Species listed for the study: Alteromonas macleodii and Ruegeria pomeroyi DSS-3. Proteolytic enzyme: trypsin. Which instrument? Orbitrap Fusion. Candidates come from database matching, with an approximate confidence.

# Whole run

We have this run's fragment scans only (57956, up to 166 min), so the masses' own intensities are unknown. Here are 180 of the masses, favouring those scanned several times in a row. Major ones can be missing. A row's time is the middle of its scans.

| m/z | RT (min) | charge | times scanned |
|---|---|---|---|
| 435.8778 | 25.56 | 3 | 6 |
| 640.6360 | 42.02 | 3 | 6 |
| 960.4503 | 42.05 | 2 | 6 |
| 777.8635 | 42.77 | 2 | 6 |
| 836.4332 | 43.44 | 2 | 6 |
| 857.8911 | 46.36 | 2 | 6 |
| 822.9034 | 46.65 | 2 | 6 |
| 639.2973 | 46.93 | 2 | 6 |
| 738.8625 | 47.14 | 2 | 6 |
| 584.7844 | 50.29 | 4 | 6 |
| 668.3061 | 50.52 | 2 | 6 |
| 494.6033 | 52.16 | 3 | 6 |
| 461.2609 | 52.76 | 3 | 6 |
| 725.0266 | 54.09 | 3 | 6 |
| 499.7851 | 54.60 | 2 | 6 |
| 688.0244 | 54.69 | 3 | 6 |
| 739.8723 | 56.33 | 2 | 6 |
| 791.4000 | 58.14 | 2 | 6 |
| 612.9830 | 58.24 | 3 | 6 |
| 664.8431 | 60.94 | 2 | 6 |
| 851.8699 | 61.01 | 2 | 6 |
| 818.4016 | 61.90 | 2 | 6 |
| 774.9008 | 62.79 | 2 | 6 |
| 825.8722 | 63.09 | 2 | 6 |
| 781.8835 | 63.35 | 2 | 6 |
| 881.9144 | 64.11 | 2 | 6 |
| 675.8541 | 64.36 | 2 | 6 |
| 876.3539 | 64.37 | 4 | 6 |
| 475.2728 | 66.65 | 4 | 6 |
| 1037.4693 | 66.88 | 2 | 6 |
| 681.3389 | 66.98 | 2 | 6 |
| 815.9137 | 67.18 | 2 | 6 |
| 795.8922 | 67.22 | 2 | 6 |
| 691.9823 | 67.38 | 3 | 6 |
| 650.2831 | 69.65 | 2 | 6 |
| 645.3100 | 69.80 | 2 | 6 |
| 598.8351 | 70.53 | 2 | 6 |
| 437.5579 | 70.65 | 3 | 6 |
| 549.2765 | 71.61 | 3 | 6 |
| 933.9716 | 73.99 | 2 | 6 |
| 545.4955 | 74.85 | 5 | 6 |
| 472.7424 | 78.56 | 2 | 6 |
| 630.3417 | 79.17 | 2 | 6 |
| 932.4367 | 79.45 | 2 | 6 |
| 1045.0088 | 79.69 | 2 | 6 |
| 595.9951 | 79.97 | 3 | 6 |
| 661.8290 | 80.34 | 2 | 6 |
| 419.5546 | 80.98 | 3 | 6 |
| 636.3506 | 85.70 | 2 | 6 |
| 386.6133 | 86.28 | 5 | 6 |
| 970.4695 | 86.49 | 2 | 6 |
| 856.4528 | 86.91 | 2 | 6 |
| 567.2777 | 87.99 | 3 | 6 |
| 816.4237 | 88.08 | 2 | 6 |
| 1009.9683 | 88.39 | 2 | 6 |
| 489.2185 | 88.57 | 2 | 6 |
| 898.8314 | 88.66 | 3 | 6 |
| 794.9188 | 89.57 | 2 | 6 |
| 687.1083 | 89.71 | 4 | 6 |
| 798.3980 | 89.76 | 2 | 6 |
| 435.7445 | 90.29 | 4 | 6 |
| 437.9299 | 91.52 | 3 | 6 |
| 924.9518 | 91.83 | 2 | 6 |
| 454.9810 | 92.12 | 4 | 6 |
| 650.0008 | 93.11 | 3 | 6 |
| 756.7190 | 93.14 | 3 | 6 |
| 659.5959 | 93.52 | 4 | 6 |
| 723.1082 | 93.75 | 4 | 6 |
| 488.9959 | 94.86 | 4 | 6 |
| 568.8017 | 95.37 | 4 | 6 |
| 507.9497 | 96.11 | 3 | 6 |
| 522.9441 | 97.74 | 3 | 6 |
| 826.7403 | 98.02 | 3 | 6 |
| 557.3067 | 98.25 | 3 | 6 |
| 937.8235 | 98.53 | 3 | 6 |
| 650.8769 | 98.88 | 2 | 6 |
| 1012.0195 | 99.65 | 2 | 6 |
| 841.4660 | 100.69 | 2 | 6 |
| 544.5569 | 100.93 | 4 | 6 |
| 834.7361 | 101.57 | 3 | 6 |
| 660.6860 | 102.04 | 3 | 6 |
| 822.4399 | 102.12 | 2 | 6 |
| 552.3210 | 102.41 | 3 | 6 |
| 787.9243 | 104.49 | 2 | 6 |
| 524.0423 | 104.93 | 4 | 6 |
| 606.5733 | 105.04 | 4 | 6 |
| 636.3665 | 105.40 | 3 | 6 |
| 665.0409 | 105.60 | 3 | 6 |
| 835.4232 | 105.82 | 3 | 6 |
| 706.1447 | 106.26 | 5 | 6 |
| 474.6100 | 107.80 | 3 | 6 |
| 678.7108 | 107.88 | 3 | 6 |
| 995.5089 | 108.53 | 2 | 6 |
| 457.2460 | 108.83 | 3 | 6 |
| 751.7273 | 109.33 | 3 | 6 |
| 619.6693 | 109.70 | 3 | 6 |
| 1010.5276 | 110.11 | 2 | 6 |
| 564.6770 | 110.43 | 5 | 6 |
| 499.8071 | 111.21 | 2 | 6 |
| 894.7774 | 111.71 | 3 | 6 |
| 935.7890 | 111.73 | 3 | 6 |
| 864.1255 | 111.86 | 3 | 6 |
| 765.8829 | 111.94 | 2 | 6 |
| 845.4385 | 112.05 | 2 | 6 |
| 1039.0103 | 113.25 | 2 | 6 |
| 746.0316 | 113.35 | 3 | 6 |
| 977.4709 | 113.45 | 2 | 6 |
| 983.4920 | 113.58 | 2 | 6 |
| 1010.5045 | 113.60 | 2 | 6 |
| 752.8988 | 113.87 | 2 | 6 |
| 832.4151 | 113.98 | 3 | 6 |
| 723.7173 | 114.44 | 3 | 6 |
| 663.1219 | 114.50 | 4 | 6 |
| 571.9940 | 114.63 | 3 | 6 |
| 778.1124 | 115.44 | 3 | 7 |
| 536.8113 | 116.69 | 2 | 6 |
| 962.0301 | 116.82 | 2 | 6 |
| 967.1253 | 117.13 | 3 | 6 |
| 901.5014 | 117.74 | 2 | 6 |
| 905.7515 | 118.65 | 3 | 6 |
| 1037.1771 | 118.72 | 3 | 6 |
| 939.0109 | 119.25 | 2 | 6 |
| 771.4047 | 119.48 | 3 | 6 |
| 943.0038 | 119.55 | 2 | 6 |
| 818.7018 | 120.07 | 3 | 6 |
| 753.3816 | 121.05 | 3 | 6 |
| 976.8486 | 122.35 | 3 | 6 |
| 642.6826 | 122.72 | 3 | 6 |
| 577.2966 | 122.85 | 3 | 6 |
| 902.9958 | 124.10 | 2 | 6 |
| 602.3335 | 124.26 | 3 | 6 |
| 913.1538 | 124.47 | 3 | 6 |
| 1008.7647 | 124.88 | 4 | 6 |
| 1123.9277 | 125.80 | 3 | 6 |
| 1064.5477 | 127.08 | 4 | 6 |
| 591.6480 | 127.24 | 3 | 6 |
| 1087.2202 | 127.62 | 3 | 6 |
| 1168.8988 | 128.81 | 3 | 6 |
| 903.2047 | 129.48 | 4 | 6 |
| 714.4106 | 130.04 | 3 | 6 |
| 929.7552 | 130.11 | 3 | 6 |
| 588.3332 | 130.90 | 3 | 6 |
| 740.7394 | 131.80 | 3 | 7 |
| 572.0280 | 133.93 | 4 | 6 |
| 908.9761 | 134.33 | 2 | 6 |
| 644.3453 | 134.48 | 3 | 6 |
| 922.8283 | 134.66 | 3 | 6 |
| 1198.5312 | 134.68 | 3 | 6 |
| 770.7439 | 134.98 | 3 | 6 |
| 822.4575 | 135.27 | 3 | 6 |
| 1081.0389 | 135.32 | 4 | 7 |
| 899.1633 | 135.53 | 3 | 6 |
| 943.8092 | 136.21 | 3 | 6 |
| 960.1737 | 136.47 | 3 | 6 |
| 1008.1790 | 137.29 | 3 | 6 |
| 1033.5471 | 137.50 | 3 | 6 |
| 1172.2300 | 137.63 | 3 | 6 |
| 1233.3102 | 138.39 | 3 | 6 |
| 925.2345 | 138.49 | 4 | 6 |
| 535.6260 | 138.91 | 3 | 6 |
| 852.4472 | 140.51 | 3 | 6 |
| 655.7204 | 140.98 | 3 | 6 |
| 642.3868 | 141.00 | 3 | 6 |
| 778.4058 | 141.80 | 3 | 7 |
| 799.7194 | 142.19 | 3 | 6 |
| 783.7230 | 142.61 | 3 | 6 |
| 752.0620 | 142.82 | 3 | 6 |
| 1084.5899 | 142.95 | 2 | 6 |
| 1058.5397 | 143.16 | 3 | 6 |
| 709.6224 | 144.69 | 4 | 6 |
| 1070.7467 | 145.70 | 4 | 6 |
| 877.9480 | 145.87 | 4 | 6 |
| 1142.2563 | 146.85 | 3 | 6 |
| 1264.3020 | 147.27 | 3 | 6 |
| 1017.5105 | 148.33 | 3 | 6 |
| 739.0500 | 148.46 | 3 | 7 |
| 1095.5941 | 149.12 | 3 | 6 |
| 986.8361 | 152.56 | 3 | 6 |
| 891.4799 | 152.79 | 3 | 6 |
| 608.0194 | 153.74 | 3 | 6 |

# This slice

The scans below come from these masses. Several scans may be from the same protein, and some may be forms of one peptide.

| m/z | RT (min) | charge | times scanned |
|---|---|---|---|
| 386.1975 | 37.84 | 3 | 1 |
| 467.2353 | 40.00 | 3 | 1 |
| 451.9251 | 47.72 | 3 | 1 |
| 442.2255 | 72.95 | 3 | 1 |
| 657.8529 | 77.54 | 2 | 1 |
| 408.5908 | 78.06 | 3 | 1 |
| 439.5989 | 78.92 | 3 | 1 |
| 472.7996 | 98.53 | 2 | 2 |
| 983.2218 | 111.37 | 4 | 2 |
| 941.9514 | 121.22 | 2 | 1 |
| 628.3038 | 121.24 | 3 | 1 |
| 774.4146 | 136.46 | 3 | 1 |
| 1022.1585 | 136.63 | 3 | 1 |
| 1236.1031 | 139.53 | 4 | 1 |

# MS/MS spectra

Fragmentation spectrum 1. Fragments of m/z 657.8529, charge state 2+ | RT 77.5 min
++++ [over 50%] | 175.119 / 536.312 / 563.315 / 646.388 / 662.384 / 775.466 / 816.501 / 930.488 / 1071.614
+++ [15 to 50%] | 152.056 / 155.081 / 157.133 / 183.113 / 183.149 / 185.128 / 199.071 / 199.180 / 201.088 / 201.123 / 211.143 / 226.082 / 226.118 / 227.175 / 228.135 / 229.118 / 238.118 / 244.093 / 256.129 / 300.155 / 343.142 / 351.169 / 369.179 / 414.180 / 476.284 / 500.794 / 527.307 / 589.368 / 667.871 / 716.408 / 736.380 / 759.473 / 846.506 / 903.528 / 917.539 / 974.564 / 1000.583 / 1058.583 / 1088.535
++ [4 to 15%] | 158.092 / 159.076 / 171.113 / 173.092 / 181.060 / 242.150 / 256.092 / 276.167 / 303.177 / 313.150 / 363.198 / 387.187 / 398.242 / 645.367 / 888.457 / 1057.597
Leading candidate: ENPGTGLGLSITR, 99%
Source protein: histidine kinase (SPO0163, Q5LWV8)
Ion assignments:
158.092: y1-NH3
175.119: y1
226.082: b2-H2O
228.135: GLG internal
238.118: PGT-H2O internal
244.093: b2
256.129: PGT internal
276.167: y2
313.150: a3
476.284: y4
527.307: y11-H2O++
536.312: y11++
589.368: y5
646.388: y6
759.473: y7
816.501: y8
917.539: y9
974.564: y10
1071.614: y11
Probably co-isolated: SGDGPGALVSLSTR [z=2] - y3 363.198, y5 563.315, y6 662.384, y7 775.466, y8 846.506, y9 903.528, y10 1000.583, y11 1057.597

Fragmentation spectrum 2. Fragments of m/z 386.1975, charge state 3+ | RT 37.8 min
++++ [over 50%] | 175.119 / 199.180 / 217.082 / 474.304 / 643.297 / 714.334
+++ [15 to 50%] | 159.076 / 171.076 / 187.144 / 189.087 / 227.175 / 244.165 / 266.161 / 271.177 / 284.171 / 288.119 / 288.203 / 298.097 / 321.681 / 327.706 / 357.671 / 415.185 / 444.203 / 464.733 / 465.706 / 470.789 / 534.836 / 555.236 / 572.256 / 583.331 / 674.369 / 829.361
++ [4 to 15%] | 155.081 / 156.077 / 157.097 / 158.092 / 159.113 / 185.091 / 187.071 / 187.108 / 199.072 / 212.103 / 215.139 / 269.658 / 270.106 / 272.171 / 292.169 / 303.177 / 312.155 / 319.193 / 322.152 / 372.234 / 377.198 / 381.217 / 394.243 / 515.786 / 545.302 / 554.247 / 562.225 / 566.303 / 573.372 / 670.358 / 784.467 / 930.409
Leading candidate: LLTDAAQC[+57.0215]HK, 99%
Source protein: L-idonate 5-dehydrogenase (idnD, Q5LQR4)
Ion assignments:
199.180: a2
227.175: b2
266.161: y2-H2O
270.106: TDA-H2O internal
284.171: y2
288.119: TDA internal
322.152: y5++
357.671: y6++
415.185: y7++
444.203: y3
465.706: y8++
554.247: y4-H2O
555.236: y4-NH3
572.256: y4
643.297: y5
714.334: y6
829.361: y7
930.409: y8
Probably co-isolated: SKRPNVSVLR [z=3] - y1 175.119, y2 288.203, b3 372.234, y4 474.304, y5 573.372, b5 583.331, y7 784.467

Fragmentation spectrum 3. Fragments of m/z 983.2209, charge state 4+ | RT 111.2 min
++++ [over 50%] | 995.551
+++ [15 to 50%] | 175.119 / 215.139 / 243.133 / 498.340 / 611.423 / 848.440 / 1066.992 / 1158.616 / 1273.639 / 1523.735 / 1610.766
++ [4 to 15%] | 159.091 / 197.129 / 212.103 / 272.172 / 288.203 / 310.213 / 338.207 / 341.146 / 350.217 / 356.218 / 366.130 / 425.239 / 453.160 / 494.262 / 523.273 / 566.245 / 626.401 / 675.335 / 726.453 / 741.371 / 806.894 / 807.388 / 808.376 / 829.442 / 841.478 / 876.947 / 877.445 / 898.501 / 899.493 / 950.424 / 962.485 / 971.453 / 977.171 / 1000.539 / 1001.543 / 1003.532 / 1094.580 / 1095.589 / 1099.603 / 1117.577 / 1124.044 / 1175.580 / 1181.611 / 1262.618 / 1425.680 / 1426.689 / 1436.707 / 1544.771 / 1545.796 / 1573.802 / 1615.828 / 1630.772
Leading candidate: no reliable match

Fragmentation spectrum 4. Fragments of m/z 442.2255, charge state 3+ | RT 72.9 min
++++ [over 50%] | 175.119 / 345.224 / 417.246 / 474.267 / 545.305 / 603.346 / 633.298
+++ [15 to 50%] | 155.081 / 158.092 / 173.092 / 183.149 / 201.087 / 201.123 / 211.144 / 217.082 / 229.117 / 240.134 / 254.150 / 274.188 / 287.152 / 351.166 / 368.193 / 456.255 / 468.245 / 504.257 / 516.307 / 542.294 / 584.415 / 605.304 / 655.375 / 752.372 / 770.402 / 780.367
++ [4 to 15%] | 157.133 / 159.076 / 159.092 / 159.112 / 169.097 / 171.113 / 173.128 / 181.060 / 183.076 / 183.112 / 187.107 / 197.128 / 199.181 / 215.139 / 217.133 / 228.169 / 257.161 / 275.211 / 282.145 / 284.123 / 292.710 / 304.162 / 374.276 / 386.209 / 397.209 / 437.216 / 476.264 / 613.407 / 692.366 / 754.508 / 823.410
Leading candidate: FRAEEFAEAVR, 99%
Source protein: L-idonate 5-dehydrogenase (idnD, Q5LQR4)
Ion assignments:
158.092: y1-NH3
175.119: y1
257.161: y2-NH3
274.188: y2
287.152: b2-NH3
345.224: y3
456.255: y4-H2O
474.267: y4
476.264: a4
504.257: b4
545.305: y5
605.304: a5
633.298: b5
692.366: y6
752.372: a6
780.367: b6

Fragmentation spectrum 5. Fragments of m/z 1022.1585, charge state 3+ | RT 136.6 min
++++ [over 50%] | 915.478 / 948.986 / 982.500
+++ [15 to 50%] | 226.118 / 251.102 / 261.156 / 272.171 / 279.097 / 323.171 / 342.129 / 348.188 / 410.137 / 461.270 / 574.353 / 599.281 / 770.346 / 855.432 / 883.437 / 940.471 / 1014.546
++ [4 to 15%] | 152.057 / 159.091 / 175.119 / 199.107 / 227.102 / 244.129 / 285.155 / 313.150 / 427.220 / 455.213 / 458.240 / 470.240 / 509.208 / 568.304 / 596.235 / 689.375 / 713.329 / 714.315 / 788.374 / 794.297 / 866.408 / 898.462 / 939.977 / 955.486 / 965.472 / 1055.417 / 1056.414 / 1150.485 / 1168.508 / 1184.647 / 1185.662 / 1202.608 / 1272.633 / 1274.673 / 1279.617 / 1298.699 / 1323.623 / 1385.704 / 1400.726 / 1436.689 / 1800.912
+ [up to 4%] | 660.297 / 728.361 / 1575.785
Leading candidate: DYMVSSEWGLPPQFENGIVPEDLLSNK, 99%
Source protein: Methanethiol oxidase (SPO1643, Q5LSX1)
Ion assignments:
159.091: Imm-W
199.107: PE-CO internal
226.118: PQ internal
227.102: PE internal
244.129: y2-NH3
251.102: a2
261.156: y2
279.097: b2
285.155: NGI internal
323.171: PPQ internal
342.129: PED internal
348.188: y3
410.137: b3
455.213: PEDL internal
458.240: y8++
461.270: y4
470.240: PPQF internal
509.208: b4
574.353: y5
596.235: b5
599.281: PPQFE internal
689.375: y6
713.329: PPQFEN internal
794.297: b7-H2O
898.462: y8-NH3
915.478: y8
939.977: y17-H2O++
940.471: y17-NH3++
948.986: y17++
1014.546: y9
1055.417: b9
1056.414: b9 isotope
1150.485: b10-H2O
1168.508: b10
1184.647: y11
1298.699: y12

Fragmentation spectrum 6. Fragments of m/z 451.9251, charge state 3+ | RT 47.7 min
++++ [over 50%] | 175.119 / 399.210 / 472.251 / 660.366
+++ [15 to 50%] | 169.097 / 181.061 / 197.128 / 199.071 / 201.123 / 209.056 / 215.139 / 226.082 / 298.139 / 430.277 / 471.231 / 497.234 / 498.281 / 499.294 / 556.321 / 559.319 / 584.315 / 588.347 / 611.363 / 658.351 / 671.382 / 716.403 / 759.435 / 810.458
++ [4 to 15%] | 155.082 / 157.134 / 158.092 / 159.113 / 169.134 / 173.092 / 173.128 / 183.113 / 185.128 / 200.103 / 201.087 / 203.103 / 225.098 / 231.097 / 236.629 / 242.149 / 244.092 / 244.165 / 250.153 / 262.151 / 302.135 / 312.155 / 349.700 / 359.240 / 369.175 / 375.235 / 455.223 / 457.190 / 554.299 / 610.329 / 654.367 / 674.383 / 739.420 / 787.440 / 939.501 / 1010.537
Leading candidate: RGEQIVTAPVAGR, 90%
Source protein: Peptidase, M50 family (SPO2714, Q5LPY2)
Ion assignments:
158.092: y1-NH3
175.119: y1
250.153: y5++
471.231: b4
499.294: y5
556.321: a5
584.315: b5
671.382: y7
Probably co-isolated: ENPAEAQIVSHR [z=3] - b2 244.092, y3 399.210, y4 498.281, y5 611.363, y6 739.420, y7 810.458, y8 939.501, y9 1010.537

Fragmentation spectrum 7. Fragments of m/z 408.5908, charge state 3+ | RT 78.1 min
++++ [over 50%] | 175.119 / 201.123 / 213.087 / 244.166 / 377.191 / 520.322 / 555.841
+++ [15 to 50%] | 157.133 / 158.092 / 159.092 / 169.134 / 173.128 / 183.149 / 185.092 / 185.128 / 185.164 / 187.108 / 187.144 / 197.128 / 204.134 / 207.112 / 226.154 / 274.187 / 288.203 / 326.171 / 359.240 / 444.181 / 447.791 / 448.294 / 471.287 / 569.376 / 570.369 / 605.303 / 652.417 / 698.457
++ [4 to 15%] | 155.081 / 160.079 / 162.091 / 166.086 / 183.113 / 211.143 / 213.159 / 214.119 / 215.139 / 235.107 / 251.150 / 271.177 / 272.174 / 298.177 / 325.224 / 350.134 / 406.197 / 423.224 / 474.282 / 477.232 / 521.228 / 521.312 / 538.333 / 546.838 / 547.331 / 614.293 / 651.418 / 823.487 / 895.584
Leading candidate: LASLRNPLAIR, 99%
Source protein: Peptidase, M50 family (SPO2714, Q5LPY2)
Ion assignments:
157.133: a2
158.092: y1-NH3
175.119: y1
185.128: b2
244.166: a3
271.177: b5++
288.203: y2
359.240: y3
520.322: y9++
546.838: y10-H2O++
547.331: y10-NH3++
555.841: y10++
569.376: y5

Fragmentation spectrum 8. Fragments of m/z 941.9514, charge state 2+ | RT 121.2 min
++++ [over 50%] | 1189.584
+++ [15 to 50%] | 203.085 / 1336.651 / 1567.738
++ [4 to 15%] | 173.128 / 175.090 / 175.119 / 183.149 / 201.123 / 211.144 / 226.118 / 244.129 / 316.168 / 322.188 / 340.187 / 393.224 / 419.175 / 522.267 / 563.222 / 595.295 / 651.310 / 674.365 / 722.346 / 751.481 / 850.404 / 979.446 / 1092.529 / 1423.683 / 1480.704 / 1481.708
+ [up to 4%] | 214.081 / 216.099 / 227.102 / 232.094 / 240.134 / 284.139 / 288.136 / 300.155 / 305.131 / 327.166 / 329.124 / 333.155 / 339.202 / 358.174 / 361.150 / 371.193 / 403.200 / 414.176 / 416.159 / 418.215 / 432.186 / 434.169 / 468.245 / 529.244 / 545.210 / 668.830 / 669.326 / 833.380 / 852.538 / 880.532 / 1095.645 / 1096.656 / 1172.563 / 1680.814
Leading candidate: AMISGSFPLEQAEEAFR, 99%
Source protein: L-idonate 5-dehydrogenase (idnD, Q5LQR4)
Ion assignments:
173.128: IS-CO internal
175.090: a2
175.119: y1
183.149: PL-CO internal
201.123: IS internal
203.085: b2
211.144: PL internal
214.081: SGS-H2O internal
232.094: SGS internal
316.168: b3
322.188: y2
340.187: PLE internal
371.193: LEQ internal
393.224: y3
403.200: b4
468.245: PLEQ internal
522.267: y4
529.244: b6-H2O
595.295: y10++
651.310: y5
668.830: y11++
669.326: y11++ isotope
722.346: y6
833.380: y7-NH3
850.404: y7
979.446: y8
1092.529: y9
1172.563: y10-NH3
1189.584: y10
1336.651: y11
1423.683: y12
1480.704: y13
1481.708: y13 isotope
1567.738: y14
1680.814: y15

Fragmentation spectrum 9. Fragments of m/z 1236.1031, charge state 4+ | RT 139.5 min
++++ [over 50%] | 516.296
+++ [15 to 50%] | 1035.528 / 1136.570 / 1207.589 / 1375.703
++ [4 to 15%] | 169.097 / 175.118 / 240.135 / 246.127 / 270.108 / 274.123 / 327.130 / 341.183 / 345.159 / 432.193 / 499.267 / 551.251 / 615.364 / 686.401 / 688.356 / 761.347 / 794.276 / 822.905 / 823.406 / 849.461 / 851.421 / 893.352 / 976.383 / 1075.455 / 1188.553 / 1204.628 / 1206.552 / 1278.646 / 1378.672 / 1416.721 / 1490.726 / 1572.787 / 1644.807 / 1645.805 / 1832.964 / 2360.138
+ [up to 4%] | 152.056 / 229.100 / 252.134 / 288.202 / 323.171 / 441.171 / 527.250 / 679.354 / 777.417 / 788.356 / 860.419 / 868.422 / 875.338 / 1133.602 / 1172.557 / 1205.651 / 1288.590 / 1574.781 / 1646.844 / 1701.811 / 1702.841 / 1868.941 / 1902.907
Leading candidate: not identified

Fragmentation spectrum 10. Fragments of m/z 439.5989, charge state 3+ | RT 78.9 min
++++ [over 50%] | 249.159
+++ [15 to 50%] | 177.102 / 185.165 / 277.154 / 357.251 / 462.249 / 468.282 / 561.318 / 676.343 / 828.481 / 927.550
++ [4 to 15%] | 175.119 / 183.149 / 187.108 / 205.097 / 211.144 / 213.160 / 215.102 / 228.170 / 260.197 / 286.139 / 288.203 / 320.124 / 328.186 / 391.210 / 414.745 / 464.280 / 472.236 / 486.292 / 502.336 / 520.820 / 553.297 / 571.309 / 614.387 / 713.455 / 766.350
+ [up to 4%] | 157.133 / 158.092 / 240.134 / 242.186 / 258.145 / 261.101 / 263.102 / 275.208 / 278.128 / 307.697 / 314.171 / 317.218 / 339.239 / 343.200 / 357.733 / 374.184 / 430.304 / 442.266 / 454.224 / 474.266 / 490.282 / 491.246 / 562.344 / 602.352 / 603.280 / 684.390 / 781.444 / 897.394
Leading candidate: IYIVDVKEPLK, 99%
Source protein: Methanethiol oxidase (SPO1643, Q5LSX1)
Ion assignments:
183.149: PL-CO internal
185.165: IV-CO internal
187.108: VD-CO internal
211.144: PL internal
213.160: IV internal
215.102: VD internal
228.170: VK internal
240.134: KE-H2O internal
242.186: y2-H2O
249.159: a2
258.145: KE internal
260.197: y2
277.154: b2
307.697: y5++
314.171: VDV internal
328.186: IVD internal
339.239: y3-H2O
343.200: DVK internal
357.251: y3
414.745: y7++
442.266: VDVK internal
464.280: y8++
468.282: y4-H2O
486.292: y4
491.246: YIVD internal
520.820: y9++
602.352: y10++
614.387: y5
713.455: y6
828.481: y7
927.550: y8

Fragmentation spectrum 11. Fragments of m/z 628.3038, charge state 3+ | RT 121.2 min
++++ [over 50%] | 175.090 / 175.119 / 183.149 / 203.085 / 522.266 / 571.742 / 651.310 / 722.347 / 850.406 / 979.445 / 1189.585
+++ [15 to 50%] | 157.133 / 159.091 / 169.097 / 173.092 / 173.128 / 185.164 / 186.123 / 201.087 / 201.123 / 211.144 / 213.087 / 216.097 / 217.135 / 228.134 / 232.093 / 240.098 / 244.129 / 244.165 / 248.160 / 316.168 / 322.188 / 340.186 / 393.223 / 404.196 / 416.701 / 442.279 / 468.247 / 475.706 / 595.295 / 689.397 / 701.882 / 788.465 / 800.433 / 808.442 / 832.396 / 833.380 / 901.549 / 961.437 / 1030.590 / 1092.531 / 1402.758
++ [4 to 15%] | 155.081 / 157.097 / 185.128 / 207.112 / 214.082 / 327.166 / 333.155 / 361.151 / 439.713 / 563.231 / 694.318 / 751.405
Same neutral mass as scan 8, at another charge and at about the same time. The peaks in common include that scan's y4, y5, y6, y7, y8, y9, y10 and y10++.
Leading candidate: AMISGSFPLEQAEEAFR, 99%
Source protein: L-idonate 5-dehydrogenase (idnD, Q5LQR4)
Ion assignments:
173.092: AE-CO internal
173.128: IS-CO internal
175.090: a2
175.119: y1
183.149: PL-CO internal
201.087: AE internal
201.123: IS internal
203.085: b2
211.144: PL internal
214.082: SGS-H2O internal
232.093: SGS internal
316.168: b3
322.188: y2
340.186: PLE internal
393.223: y3
416.701: y7-H2O++
468.247: PLEQ internal
522.266: y4
595.295: y10++
651.310: y5
694.318: b7
722.347: y6
832.396: y7-H2O
833.380: y7-NH3
850.406: y7
961.437: y8-H2O
979.445: y8
1092.531: y9
1189.585: y10
Probably co-isolated: GVINVGDSIEIVGIRDTK [z=3] - b2 157.097, y2 248.160, y6 689.397, y7 788.465, y8 901.549, y9 1030.590, y13 1402.758

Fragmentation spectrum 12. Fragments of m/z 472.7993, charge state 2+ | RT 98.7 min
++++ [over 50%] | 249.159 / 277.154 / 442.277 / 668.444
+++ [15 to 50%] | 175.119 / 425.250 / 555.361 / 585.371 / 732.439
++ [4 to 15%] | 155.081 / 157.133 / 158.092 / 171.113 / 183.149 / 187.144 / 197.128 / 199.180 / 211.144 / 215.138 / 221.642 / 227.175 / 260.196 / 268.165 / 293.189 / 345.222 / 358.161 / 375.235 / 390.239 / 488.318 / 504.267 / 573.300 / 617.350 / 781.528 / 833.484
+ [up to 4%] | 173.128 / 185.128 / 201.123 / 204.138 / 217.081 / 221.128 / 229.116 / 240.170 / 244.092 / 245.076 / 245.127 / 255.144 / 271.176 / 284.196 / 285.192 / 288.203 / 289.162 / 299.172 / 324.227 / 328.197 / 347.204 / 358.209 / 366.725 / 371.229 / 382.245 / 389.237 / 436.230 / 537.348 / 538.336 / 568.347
Leading candidate: YLIIPGIR, 99%
Source protein: Methanethiol oxidase (SPO1643, Q5LSX1)
Ion assignments:
155.081: PG internal
158.092: y1-NH3
171.113: GI internal
175.119: y1
183.149: IP-CO internal
199.180: LI-CO internal
211.144: IP internal
221.642: y4++
227.175: LI internal
249.159: a2
268.165: IPG internal
271.176: y2-NH3
277.154: b2
288.203: y2
324.227: IIP internal
328.197: y3-NH3
345.222: y3
390.239: b3
425.250: y4-NH3
442.277: y4
538.336: y5-NH3
555.361: y5
668.444: y6
781.528: y7
Probably co-isolated: ITFPILSR [z=2] - b2 215.138, y3 375.235, y4 488.318, y5 585.371, y6 732.439, y7 833.484

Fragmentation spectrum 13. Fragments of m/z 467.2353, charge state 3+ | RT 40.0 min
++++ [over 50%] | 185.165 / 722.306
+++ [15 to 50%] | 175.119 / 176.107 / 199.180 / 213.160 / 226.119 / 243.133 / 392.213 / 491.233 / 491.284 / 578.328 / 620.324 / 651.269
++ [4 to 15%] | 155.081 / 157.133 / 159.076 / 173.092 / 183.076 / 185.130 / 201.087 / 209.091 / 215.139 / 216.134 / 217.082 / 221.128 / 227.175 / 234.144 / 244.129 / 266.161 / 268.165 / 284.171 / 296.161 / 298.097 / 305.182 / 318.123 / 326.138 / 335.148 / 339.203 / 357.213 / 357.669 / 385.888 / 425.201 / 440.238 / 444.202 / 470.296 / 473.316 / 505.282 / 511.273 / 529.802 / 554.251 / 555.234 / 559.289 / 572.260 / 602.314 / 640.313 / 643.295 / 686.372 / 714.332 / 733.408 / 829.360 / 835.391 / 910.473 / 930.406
Against scan 2, this peptide measures about 243.11 Da heavier. Shared peaks include that scan's y2, y3, y4, y5, y6, y6++, y7 and y8. Moved by the same mass: scan 2's b2 to 470.296 (b4 here).
Leading candidate: DKLLTDAAQC[+57.0215]HK, 90%
Source protein: L-idonate 5-dehydrogenase (idnD, Q5LQR4)
Ion assignments:
216.134: a2
226.119: b2-H2O
244.129: b2
266.161: y2-H2O
284.171: y2
339.203: b3-H2O
357.213: b3
357.669: y6++
444.202: y3
470.296: b4
554.251: y4-H2O
555.234: y4-NH3
572.260: y4
643.295: y5
686.372: b6
714.332: y6
829.360: y7
930.406: y8

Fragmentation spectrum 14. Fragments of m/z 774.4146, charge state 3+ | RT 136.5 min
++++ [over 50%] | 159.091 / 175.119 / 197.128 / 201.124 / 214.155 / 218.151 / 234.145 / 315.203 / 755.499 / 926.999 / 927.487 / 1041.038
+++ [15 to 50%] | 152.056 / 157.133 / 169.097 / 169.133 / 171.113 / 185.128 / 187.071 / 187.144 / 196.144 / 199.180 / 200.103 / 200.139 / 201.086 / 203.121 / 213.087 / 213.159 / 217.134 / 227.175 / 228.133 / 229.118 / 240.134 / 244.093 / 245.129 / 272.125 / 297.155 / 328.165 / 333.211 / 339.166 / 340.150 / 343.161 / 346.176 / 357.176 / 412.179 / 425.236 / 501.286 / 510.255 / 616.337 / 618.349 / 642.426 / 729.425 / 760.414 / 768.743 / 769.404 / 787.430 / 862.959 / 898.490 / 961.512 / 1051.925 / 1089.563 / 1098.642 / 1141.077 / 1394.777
Leading candidate: AAAEALGDDLPAQDEVIQLLIR, 60%
Source protein: Peptidase, M50 family (SPO2714, Q5LPY2), if the peptide is right
Ion assignments:
175.119: y1
343.161: b4
642.426: y5
755.499: y6
768.743: precursor-NH3+++
1098.642: y9
1394.777: y12

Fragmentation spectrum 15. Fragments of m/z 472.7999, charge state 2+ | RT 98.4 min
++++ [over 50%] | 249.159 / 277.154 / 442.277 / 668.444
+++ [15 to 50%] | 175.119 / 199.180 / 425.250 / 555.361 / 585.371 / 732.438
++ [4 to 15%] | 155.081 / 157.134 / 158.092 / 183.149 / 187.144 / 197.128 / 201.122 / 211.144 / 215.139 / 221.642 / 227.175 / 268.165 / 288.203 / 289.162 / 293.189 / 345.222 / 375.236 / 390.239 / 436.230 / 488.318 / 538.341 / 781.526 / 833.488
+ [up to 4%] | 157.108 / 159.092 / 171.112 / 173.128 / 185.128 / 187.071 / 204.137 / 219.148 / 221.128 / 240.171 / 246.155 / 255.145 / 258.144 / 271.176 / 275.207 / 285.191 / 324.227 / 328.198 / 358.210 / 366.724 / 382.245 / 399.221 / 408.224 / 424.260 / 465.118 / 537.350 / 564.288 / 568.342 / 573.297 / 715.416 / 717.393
Same precursor as scan 12 and at about the same time. The peaks in common include scan 12's y1, y2, y3, y4, y4++, y5, y6 and y7.
Leading candidate: YLIIPGIR, 99%
Source protein: Methanethiol oxidase (SPO1643, Q5LSX1)
Ion assignments:
155.081: PG internal
157.108: y1-H2O
158.092: y1-NH3
171.112: GI internal
175.119: y1
183.149: IP-CO internal
199.180: LI-CO internal
211.144: IP internal
221.642: y4++
227.175: LI internal
249.159: a2
268.165: IPG internal
271.176: y2-NH3
277.154: b2
288.203: y2
324.227: IIP internal
328.198: y3-NH3
345.222: y3
390.239: b3
425.250: y4-NH3
442.277: y4
555.361: y5
668.444: y6
781.526: y7
Probably co-isolated: ITFPILSR [z=2] - b2 215.139, y3 375.236, y4 488.318, y5 585.371, y6 732.438, y7 833.488

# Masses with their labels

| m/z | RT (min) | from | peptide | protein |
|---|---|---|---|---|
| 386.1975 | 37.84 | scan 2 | LLTDAAQC[+57.0215]HK | idnD |
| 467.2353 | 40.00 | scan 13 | DKLLTDAAQC[+57.0215]HK | idnD |
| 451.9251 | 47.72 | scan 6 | RGEQIVTAPVAGR | Peptidase, M50 family (Q5LPY2) |
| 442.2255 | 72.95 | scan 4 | FRAEEFAEAVR | idnD |
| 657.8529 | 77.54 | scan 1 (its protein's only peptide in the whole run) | ENPGTGLGLSITR | histidine kinase (Q5LWV8) (rests on one peptide) |
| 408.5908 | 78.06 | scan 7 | LASLRNPLAIR | Peptidase, M50 family (Q5LPY2) |
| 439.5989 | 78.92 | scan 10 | IYIVDVKEPLK | Methanethiol oxidase (Q5LSX1) |
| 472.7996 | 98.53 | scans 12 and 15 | YLIIPGIR | Methanethiol oxidase (Q5LSX1) |
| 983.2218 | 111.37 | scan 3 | unassigned | - |
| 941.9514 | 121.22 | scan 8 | AMISGSFPLEQAEEAFR | idnD |
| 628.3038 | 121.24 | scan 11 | AMISGSFPLEQAEEAFR | idnD |
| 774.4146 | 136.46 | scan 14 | AAAEALGDDLPAQDEVIQLLIR (uncertain) | Peptidase, M50 family (Q5LPY2), if the peptide is right |
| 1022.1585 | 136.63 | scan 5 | DYMVSSEWGLPPQFENGIVPEDLLSNK | Methanethiol oxidase (Q5LSX1) |
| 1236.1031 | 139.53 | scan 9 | unassigned | - |

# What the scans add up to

- Scans 2, 4, 8, 11 and 13: 4 peptides of L-idonate 5-dehydrogenase (idnD, Q5LQR4). These scans cover residues 129-140, 294-304 and 315-331 of its 349 residues.
- Scans 5, 10, 12 and 15: 3 peptides of Methanethiol oxidase (SPO1643, Q5LSX1). These scans cover residues 93-100, 104-114 and 198-224 of its 466 residues.
- Scans 6 and 7: 2 peptides of Peptidase, M50 family (SPO2714, Q5LPY2). These scans cover residues 125-135 and 548-560 of its 715 residues. Scan 14 may belong here too.